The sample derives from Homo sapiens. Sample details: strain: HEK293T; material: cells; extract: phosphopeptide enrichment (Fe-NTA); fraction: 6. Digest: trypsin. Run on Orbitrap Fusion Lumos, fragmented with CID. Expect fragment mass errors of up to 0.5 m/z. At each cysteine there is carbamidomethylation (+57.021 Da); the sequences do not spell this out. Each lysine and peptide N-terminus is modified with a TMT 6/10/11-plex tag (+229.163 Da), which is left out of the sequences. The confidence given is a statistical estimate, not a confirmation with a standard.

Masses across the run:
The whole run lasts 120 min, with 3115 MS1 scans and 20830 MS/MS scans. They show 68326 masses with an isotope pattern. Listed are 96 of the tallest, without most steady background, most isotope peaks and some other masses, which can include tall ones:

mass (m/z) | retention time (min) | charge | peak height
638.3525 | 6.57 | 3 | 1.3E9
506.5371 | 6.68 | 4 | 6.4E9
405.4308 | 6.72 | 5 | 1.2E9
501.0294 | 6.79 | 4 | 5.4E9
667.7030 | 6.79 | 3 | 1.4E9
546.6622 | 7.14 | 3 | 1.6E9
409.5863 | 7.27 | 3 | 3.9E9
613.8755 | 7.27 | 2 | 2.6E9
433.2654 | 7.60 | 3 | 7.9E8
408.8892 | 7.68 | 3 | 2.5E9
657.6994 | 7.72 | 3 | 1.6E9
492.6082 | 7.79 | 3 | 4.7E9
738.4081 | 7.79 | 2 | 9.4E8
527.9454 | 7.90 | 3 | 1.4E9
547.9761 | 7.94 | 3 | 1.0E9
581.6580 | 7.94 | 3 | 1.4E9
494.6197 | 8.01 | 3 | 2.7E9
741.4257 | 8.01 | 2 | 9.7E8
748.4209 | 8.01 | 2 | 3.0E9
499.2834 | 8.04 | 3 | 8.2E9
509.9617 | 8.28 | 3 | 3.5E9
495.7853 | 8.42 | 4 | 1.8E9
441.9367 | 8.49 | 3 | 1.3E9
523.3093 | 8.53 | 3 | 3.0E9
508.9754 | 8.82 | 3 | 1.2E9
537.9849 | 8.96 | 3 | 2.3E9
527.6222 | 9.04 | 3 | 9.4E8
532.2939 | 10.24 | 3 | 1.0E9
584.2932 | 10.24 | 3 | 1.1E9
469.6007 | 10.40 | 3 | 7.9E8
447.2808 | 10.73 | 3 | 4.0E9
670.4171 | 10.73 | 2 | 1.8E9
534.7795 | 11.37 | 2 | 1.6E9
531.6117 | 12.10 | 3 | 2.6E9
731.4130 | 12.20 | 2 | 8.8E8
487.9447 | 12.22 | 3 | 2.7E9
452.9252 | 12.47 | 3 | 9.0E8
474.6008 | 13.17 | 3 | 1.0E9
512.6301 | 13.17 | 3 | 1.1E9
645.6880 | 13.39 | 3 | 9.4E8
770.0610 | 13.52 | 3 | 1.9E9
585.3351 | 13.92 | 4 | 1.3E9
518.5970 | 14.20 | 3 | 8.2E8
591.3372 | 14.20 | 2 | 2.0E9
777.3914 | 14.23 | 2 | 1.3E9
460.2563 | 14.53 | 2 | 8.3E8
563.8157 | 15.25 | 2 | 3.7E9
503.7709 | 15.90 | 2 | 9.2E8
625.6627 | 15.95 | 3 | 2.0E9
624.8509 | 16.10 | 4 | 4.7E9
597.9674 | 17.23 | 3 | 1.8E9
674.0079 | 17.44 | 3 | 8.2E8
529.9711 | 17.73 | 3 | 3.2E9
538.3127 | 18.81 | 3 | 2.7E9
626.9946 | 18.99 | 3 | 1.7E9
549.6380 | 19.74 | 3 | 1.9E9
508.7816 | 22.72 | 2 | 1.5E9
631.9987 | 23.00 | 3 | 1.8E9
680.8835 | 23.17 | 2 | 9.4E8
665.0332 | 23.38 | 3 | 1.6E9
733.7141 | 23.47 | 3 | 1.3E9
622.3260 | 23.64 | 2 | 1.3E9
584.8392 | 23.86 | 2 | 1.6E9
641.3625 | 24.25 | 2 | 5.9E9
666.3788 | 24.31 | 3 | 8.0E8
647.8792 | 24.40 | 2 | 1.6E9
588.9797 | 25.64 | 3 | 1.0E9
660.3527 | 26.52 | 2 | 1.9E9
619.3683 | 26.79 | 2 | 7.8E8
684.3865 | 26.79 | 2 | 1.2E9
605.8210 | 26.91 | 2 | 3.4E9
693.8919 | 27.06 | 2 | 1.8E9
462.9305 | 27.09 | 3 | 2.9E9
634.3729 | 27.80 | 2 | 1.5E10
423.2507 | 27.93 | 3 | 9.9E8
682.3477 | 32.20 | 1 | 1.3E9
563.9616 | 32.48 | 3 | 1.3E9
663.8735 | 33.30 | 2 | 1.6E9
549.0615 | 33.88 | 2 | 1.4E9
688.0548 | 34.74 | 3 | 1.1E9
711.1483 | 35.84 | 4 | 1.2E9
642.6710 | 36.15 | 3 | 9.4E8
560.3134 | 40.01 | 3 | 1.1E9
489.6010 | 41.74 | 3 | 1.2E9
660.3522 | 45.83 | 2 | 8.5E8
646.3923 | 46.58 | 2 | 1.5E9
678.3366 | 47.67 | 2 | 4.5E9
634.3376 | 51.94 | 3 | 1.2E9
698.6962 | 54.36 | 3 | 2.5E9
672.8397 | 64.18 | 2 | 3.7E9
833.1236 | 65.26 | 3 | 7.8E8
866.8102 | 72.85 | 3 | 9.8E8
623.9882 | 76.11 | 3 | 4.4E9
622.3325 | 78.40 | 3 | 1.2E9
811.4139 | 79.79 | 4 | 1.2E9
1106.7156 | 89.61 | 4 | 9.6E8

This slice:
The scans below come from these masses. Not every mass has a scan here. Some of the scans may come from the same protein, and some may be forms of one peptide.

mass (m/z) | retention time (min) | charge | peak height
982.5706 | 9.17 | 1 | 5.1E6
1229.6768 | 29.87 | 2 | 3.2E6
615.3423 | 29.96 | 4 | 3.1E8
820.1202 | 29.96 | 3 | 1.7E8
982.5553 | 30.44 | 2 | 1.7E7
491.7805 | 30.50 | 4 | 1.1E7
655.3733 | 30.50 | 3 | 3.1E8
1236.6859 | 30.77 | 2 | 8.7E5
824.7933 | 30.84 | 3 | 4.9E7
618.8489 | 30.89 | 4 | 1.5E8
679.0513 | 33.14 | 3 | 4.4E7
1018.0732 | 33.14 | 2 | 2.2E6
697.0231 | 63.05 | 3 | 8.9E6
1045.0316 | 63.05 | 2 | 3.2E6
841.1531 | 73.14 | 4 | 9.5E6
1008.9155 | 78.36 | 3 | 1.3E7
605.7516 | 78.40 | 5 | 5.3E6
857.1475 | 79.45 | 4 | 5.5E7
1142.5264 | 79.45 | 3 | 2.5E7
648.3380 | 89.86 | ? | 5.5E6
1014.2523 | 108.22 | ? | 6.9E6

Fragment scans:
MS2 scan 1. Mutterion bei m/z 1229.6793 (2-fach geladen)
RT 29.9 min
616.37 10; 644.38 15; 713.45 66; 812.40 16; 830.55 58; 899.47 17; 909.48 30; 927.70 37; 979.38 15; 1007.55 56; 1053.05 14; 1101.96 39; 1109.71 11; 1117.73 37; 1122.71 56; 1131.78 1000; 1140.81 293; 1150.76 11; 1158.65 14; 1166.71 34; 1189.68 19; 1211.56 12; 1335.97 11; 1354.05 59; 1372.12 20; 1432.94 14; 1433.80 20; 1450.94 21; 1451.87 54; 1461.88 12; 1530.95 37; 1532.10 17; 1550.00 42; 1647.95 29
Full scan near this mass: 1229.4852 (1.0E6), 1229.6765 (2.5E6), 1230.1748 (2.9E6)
Best hit: GKS[Phospho]PVPKS[Phospho]PVEEK [90%]
Peak identities: 830.55: y_5; 1451.87: y_8 +PKS[Phospho]; 1647.95: y_10 +PV; 1007.55: b_5; 1461.88: b_7 +PK; 899.47: y_6-H3PO4; 1433.80: y_8-H2O; 1550.00: y_10-H3PO4; 713.45: b_3-H3PO4; 909.48: b_5-H3PO4; 1530.95: b_8-H3PO4; 1532.10: b_8-H3PO4 isotope

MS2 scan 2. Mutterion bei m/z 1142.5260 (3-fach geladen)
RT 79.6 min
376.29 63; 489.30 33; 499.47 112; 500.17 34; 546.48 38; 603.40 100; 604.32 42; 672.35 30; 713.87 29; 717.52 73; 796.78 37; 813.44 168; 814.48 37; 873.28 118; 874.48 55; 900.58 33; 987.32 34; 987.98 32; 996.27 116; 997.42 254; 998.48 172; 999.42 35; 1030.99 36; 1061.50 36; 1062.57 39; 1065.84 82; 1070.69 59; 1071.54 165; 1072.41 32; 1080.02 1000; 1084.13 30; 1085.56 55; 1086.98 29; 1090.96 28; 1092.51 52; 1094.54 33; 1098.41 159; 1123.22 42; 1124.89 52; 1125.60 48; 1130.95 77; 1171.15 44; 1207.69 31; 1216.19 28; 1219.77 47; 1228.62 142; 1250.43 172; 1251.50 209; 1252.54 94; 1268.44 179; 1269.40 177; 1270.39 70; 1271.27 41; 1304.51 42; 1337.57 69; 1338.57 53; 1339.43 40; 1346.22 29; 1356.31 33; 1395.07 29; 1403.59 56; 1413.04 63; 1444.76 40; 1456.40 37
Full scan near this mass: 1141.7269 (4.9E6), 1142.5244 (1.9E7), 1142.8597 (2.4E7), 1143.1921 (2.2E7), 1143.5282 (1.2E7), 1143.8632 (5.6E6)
Best hit: MQNNSS[Phospho]PSIS[Phospho]PNTSFTSDGSPSPLGGIK [50%]; else MQNNS[Phospho]SPSIS[Phospho]PNTSFTSDGSPSPLGGIK [15%]; else MQNNSSPS[Phospho]IS[Phospho]PNTSFTSDGSPSPLGGIK [5%]; else MQNNSS[Phospho]PS[Phospho]ISPNTSFTSDGSPSPLGGIK [5%]
Same sequence; the site is what is uncertain.
Peak identities, assuming the first: 376.29: y_1 +K; 546.48: y_3 +GI; 813.44: y_6 +PLG; 900.58: y_7 +S; 997.42: y_8 +P; 499.47: y_8(2+); 1444.76: y_13; 996.27: y_18(2+); 717.52: b_4; 1268.44: b_9; 1085.56: b_17(2+); 873.28: b_6-H3PO4; 1250.43: b_9-H2O; 1251.50: b_9-NH3; 1337.57: b_10-H3PO4; 603.40: y_4 or b_3; 814.48: y_6 isotope; 874.48: b_6-H3PO4 isotope; 998.48: y_8 isotope; 1252.54: b_9-NH3 isotope; 1269.40: b_9 isotope; 1338.57: b_10-H3PO4 isotope

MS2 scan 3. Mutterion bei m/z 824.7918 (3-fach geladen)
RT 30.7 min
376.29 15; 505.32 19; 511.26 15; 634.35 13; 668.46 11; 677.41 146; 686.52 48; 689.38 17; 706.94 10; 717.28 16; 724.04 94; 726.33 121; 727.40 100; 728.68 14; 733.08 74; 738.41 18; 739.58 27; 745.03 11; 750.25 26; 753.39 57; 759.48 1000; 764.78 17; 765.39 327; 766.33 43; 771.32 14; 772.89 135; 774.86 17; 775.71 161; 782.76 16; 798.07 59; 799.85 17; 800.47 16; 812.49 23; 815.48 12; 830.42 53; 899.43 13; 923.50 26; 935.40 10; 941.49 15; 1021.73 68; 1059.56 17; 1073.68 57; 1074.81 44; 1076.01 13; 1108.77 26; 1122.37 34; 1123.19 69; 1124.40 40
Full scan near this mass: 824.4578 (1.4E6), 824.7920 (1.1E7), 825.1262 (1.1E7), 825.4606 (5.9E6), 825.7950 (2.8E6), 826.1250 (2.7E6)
Best hit: AKS[Phospho]PVPKS[Phospho]PVEEK [99%]
Peak identities: 830.42: y_5; 726.33: y_8(2+) +PKS[Phospho]; 1021.73: b_5; 812.49: y_5-H2O; 677.41: y_8-H3PO4(2+); 923.50: b_5-H3PO4; 772.89: b_8-H3PO4(2+); 775.71: y_10-H3PO4(2+) or y_9(2+)

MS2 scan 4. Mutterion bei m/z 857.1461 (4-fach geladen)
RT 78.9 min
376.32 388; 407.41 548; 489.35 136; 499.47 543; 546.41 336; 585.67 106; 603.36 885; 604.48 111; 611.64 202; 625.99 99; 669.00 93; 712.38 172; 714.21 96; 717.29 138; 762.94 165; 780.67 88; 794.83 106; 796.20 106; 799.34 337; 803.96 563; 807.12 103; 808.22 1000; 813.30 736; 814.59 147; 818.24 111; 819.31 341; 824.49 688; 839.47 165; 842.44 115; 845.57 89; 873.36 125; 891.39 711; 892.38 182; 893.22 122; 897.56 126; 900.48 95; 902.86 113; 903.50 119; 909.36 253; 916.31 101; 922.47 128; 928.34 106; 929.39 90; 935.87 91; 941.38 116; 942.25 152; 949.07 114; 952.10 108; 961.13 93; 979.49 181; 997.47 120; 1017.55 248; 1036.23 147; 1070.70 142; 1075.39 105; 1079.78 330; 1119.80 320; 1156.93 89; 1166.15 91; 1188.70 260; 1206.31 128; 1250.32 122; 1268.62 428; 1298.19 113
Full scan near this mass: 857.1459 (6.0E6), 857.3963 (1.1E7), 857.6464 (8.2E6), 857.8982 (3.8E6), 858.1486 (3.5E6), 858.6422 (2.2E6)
Best hit: MQNNSSPSIS[Phospho]PNTSFTSDGS[Phospho]PSPLGGIK [45%]; else MQNNSSPSIS[Phospho]PNTSFTS[Phospho]DGSPSPLGGIK [10%]; else MQNNSSPSISPNTS[Phospho]FTSDGS[Phospho]PSPLGGIK [10%]; else MQNNSSPSIS[Phospho]PNTS[Phospho]FTSDGSPSPLGGIK [5%]
Same sequence; the site is what is uncertain.
Peak identities, assuming the first: 376.32: y_1 +K; 489.35: y_2 +I; 546.41: y_3 +G; 407.41: y_6(2+) +PLG; 900.48: y_7 +S; 499.47: y_8(2+) +P; 669.00: y_11(2+) +DGS[Phospho]; 712.38: y_12(2+) +S; 762.94: y_13(2+) +T; 1036.23: y_18(2+); 1119.80: y_19(2+) +S[Phospho]; 717.29: b_4; 891.39: b_6 +SS; 1188.70: b_9 +PSI; 1070.70: y_19-H3PO4(2+); 873.36: b_6-H2O; 1166.15: b_20-H3PO4(2+); 1298.19: b_22-H2O(2+); 603.36: y_4 or b_3; 892.38: b_6 isotope

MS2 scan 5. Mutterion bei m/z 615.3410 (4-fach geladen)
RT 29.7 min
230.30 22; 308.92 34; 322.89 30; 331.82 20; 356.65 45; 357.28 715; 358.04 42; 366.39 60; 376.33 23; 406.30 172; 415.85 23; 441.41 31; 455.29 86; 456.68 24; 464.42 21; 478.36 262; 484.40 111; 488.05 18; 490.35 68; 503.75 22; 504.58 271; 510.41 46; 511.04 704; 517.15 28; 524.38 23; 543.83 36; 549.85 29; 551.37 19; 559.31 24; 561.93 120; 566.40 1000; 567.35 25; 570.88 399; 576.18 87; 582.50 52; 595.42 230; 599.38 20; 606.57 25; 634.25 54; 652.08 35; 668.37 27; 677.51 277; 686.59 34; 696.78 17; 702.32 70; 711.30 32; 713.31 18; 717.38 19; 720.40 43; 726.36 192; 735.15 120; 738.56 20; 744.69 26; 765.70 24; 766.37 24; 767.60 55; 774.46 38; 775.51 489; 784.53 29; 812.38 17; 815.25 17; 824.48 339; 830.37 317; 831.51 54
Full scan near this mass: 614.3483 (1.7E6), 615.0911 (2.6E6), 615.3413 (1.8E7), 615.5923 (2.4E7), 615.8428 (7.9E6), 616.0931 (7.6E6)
Best hit: GKS[Phospho]PVPKS[Phospho]PVEEK [98%]
Peak identities: 376.33: y_1 +K; 634.25: y_3 +EE; 830.37: y_5 +PV; 726.36: y_8(2+) +PKS[Phospho]; 824.48: y_10(2+) +PV; 504.58: b_5(2+); 576.18: b_9(3+); 677.51: y_8-H3PO4(2+); 357.28: b_3-H3PO4(2+); 503.75: b_6-H3PO4(2+); 511.04: b_8-H3PO4(3+); 775.51: y_10-H3PO4(2+) or y_9(2+); 831.51: y_5 isotope

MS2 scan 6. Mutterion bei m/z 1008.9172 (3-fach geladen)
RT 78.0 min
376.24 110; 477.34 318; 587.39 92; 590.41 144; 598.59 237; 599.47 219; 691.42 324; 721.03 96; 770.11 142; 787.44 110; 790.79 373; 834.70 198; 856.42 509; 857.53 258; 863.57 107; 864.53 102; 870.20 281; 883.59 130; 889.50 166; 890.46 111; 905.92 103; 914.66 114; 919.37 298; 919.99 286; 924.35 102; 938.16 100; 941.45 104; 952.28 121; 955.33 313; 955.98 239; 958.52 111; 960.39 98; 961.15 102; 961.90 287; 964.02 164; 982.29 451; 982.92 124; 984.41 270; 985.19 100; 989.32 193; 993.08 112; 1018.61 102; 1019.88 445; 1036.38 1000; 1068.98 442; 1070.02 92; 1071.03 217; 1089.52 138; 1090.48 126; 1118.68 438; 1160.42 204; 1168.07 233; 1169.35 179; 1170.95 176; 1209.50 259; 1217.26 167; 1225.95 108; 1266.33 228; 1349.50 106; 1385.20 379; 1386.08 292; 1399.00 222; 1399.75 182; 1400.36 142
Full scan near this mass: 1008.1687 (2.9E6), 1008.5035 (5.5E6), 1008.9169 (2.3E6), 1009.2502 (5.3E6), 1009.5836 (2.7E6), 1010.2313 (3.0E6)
Best hit: KAES[Phospho]PVKEEAVAEVVTITK [99%]
Peak identities: 376.24: y_1 +K; 477.34: y_2 +T; 590.41: y_3 +I; 691.42: y_4 +T; 790.79: y_5 +V; 889.50: y_6 +V; 1018.61: y_7 +E; 1089.52: y_8 +A; 938.16: y_13(2+); 1036.38: y_15(2+) +PV; 587.39: b_1 +K; 787.44: b_3 +AE; 883.59: b_9(2+); 1168.07: b_15(2+); 856.42: b_4-H3PO4; 770.11: b_8-H3PO4(2+); 834.70: b_9-H3PO4(2+); 870.20: b_10-H3PO4(2+); 955.33: b_12-H3PO4(2+); 1019.88: b_13-H3PO4(2+); 1169.35: b_16-H3PO4(2+); 1225.95: b_17-H3PO4(2+); 919.37: b_10(2+) or b_11-H3PO4(2+); 1068.98: b_13(2+) or b_14-H3PO4(2+); 857.53: b_4-H3PO4 isotope; 890.46: y_6 isotope

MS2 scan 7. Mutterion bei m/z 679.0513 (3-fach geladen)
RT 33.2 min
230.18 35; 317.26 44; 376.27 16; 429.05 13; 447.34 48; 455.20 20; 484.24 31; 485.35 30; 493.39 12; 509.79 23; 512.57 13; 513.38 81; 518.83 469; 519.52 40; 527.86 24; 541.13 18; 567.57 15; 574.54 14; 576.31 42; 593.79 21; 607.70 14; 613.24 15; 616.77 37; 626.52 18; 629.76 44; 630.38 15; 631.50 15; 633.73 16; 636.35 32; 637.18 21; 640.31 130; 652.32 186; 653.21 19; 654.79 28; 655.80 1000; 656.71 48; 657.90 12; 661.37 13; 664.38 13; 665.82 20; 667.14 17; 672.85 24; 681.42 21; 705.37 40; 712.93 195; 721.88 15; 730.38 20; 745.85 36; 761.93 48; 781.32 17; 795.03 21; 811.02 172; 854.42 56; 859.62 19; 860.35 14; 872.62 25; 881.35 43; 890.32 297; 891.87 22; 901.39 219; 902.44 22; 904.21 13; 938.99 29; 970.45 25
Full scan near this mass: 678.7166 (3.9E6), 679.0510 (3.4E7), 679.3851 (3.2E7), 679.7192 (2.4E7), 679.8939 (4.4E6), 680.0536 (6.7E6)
Best hit: SPVPKS[Phospho]PVEEAK [99%]
Peak identities: 447.34: y_2 +AK; 576.31: y_3 +E; 705.37: y_4 +E; 901.39: y_6 +PV; 761.93: y_9(2+) +PKS[Phospho]; 317.26: b_1 +S; 513.38: b_3 +PV; 665.82: b_8(2+); 730.38: b_9(2+) +E; 795.03: b_10(2+) +E; 970.45: y_7-H3PO4; 712.93: y_9-H3PO4(2+); 811.02: y_11-H3PO4(2+); 518.83: b_6-H3PO4(2+); 681.42: b_9-H3PO4(2+); 745.85: b_10-H3PO4(2+); 902.44: y_6 isotope

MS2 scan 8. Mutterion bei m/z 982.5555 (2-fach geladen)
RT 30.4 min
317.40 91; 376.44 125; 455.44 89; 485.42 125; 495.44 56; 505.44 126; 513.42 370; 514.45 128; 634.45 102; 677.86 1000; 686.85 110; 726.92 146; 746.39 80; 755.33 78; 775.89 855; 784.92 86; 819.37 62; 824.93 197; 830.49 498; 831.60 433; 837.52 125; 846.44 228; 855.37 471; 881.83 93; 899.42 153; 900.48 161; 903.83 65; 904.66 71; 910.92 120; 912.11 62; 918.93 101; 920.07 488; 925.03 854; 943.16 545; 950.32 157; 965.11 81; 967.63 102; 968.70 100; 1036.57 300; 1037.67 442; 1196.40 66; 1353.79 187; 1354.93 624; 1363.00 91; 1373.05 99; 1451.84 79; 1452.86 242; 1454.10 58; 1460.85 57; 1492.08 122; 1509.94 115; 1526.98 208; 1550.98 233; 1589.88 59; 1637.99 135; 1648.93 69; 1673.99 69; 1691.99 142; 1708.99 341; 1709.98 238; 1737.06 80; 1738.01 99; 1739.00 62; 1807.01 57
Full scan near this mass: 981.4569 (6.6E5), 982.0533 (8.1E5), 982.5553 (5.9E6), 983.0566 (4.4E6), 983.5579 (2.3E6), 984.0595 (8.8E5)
Against scan 5, the neutral mass is about 494.24 Da lighter. Shared peaks include that scan's y_1, y_3, y_5 and y_10(2+).
Best hit: SPVPKS[Phospho]PVEEK [99%]
Peak identities: 376.44: y_1 +K; 505.44: y_2 +E; 634.45: y_3 +E; 830.49: y_5 +PV; 1354.93: y_7 +KS[Phospho]; 1451.84: y_8 +P; 1550.98: y_9 +V; 824.93: y_10(2+) +P; 317.40: b_1 +S; 513.42: b_3 +PV; 967.63: b_5 +PK; 899.42: y_6-H3PO4; 1353.79: y_8-H3PO4; 1452.86: y_9-H3PO4; 495.44: b_3-H2O; 1036.57: b_6-H3PO4; 746.39: b_10-H3PO4(2+); 485.42: a_3; 677.86: y_7(2+) or y_8-H3PO4(2+); 775.89: y_9(2+) or y_10-H3PO4(2+); 514.45: b_3 isotope

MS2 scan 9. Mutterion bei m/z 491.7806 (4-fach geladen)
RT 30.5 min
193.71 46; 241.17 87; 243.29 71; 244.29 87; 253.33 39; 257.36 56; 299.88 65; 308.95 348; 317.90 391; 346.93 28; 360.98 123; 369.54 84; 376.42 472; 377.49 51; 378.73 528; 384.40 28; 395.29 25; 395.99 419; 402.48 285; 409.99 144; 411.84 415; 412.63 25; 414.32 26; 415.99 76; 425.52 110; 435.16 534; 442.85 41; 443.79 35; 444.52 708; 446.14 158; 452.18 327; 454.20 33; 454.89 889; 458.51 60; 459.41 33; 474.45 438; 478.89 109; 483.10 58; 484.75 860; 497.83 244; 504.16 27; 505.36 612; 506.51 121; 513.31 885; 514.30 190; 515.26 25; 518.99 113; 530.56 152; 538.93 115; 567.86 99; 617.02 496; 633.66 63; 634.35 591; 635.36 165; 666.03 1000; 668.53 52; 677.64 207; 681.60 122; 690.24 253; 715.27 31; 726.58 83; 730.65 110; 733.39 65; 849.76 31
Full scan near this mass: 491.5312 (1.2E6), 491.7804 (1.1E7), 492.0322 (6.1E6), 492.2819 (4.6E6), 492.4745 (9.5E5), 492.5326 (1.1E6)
Same neutral mass as scan 8, in a different charge state and at about the same time. Recurring here: that scan's b_3, y_1, y_2 and y_3.
Best hit: SPVPKS[Phospho]PVEEK [95%]
Peak identities: 376.42: y_1 +K; 505.36: y_2 +E; 253.33: y_2(2+); 634.35: y_3 +E; 317.90: y_3(2+); 733.39: y_4 +V; 415.99: y_5(2+) +P; 726.58: y_8(2+) +PKS[Phospho]; 414.32: b_2 +SP; 513.31: b_3 +V; 666.03: b_8(2+); 730.65: b_9(2+) +E; 518.99: b_6-H3PO4(2+); 681.60: b_9-H3PO4(2+); 484.75: b_5(2+) or y_8(3+); 677.64: y_8-H3PO4(2+) or y_7(2+); 377.49: y_1 isotope; 506.51: y_2 isotope; 514.30: b_3 isotope; 635.36: y_3 isotope

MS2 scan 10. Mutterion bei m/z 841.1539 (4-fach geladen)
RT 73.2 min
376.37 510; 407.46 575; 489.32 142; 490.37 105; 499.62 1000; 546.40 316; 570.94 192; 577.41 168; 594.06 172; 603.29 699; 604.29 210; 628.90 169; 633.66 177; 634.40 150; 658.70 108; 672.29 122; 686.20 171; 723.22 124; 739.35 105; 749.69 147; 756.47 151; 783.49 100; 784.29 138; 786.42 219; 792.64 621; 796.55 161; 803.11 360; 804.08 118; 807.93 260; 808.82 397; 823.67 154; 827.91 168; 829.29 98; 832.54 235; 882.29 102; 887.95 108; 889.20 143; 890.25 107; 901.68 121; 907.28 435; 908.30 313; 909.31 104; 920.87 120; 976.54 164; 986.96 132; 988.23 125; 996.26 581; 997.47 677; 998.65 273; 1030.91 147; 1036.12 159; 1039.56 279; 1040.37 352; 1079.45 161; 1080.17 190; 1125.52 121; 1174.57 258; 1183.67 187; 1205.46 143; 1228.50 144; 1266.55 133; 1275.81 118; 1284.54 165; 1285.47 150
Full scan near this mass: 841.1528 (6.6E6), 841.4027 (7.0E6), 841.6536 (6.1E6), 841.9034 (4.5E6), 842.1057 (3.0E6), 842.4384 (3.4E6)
Best hit: M[Oxidation]QNNSS[Phospho]PSISPNTSFTSDGSPSPLGGIK [25%]; else M[Oxidation]QNNSSPSIS[Phospho]PNTSFTSDGSPSPLGGIK [25%]; else M[Oxidation]QNNSSPS[Phospho]ISPNTSFTSDGSPSPLGGIK [20%]; else M[Oxidation]QNNS[Phospho]SPSISPNTSFTSDGSPSPLGGIK [10%]
Same sequence; the site is what is uncertain.
Peak identities, assuming the first: 376.37: y_1 +K; 489.32: y_2 +I; 546.40: y_3 +G; 603.29: y_4 +G; 407.46: y_6(2+) +PL; 997.47: y_8 +PS; 499.62: y_8(2+); 628.90: y_11(2+) +DGS; 996.26: y_18(2+); 1039.56: y_19(2+) +S; 1284.54: b_9; 796.55: y_14(2+) or y_6-NH3; 604.29: y_4 isotope; 998.65: y_8 isotope; 1285.47: b_9 isotope

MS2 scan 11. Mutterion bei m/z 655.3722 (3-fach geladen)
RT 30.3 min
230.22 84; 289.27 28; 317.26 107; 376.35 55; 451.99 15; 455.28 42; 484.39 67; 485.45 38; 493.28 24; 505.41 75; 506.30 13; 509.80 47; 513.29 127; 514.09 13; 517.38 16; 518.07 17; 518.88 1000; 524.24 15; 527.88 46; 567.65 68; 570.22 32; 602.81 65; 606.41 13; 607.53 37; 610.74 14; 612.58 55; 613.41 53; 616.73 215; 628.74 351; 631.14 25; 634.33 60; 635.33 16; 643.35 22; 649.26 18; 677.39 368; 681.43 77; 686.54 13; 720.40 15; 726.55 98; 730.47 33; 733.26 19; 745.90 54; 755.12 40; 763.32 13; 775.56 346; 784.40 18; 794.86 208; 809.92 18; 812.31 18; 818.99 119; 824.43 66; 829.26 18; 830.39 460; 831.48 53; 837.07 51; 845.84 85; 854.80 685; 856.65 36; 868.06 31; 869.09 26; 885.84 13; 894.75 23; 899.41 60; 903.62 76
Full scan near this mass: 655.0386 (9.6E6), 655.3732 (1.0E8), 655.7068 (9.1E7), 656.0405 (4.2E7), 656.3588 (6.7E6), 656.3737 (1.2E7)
The same neutral mass as scan 9, in a different charge state and at about the same time. Shared peaks include scan 9's b_3, b_9(2+), y_1, y_2, y_3 and y_8(2+).
Best hit: SPVPKS[Phospho]PVEEK [99%]
Peak identities: 376.35: y_1 +K; 505.41: y_2 +E; 634.33: y_3 +E; 830.39: y_5 +PV; 726.55: y_8(2+) +PKS[Phospho]; 824.43: y_10(2+) +PV; 317.26: b_1 +S; 513.29: b_3 +PV; 484.39: b_5(2+) +PK; 730.47: b_9(2+); 794.86: b_10(2+) +E; 518.88: b_6-H3PO4(2+); 681.43: b_9-H3PO4(2+); 745.90: b_10-H3PO4(2+); 289.27: a_1; 616.73: b_7(2+) or b_8-H3PO4(2+); 677.39: y_8-H3PO4(2+) or y_7(2+); 775.56: y_10-H3PO4(2+) or y_9(2+); 506.30: y_2 isotope; 514.09: b_3 isotope; 635.33: y_3 isotope; 831.48: y_5 isotope

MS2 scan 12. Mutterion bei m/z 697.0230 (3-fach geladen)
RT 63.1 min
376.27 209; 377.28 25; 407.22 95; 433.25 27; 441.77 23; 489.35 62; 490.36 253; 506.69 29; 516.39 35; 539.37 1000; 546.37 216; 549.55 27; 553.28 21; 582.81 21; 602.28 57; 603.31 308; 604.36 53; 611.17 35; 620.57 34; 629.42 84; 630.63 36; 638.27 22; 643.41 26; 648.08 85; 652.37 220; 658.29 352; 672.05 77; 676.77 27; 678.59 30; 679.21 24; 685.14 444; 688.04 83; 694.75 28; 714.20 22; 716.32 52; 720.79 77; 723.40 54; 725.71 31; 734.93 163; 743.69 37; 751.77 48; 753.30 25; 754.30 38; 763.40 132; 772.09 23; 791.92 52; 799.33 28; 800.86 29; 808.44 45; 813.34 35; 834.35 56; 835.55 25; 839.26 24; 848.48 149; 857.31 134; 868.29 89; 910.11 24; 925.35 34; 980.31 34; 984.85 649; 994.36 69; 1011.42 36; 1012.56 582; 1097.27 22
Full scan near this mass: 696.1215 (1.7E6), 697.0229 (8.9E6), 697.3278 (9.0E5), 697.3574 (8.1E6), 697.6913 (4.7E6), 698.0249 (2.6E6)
Best hit: TSFTSDGSPS[Phospho]PLGGIK [99%]
Peak identities: 376.27: y_1 +K; 489.35: y_2 +I; 546.37: y_3 +G; 603.31: y_4 +G; 407.22: y_6(2+) +PL; 539.37: y_8(2+) +PS[Phospho]; 582.81: y_9(2+) +S; 753.30: b_5; 868.29: b_6 +D; 925.35: b_7 +G; 1012.56: b_8 +S; 506.69: b_8(2+); 800.86: b_14(2+); 857.31: b_15(2+) +I; 441.77: y_7-H3PO4(2+); 490.36: y_8-H3PO4(2+); 734.93: b_12-H2O(2+); 723.40: b_13-H3PO4(2+); 808.44: b_15-H3PO4(2+); 848.48: b_15-H2O(2+); 377.28: y_1 isotope; 604.36: y_4 isotope

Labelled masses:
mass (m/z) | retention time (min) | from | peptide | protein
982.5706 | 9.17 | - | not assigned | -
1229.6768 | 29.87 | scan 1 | GKS[Phospho]PVPKS[Phospho]PVEEK | NEFM
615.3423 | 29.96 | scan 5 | GKS[Phospho]PVPKS[Phospho]PVEEK | NEFM
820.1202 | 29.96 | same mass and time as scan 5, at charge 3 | GKS[Phospho]PVPKS[Phospho]PVEEK | NEFM
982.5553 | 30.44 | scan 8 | SPVPKS[Phospho]PVEEK | NEFM
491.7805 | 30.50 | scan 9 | SPVPKS[Phospho]PVEEK | NEFM
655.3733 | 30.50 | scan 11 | SPVPKS[Phospho]PVEEK | NEFM
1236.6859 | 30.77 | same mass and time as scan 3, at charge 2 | AKS[Phospho]PVPKS[Phospho]PVEEK | NEFM
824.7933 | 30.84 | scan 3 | AKS[Phospho]PVPKS[Phospho]PVEEK | NEFM
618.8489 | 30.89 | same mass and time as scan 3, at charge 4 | AKS[Phospho]PVPKS[Phospho]PVEEK | NEFM
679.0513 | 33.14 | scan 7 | SPVPKS[Phospho]PVEEAK | NEFM
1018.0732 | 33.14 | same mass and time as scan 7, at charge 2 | SPVPKS[Phospho]PVEEAK | NEFM
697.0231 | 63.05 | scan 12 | TSFTSDGSPS[Phospho]PLGGIK | XRN2
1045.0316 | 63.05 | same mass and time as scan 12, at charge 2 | TSFTSDGSPS[Phospho]PLGGIK | XRN2
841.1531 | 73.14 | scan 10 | M[Oxidation]QNNSS[Phospho]PSISPNTSFTSDGSPSPLGGIK (only a guess) | XRN2, if the peptide is right
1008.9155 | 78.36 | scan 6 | KAES[Phospho]PVKEEAVAEVVTITK | NEFM
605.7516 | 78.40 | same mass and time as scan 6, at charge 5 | KAES[Phospho]PVKEEAVAEVVTITK | NEFM
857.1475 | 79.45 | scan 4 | MQNNSSPSIS[Phospho]PNTSFTSDGS[Phospho]PSPLGGIK (only a guess) | XRN2, if the peptide is right
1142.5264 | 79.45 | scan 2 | MQNNSS[Phospho]PSIS[Phospho]PNTSFTSDGSPSPLGGIK (uncertain) | XRN2, if the peptide is right
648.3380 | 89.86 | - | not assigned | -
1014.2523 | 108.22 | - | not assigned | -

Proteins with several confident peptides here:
- Scans 1, 3, 5, 6, 7, 8, 9 and 11: 5 peptides of Neurofilament medium polypeptide (NEFM, P07197). These scans cover residues 613-638, 680-691 and 733-751 of its 916 residues.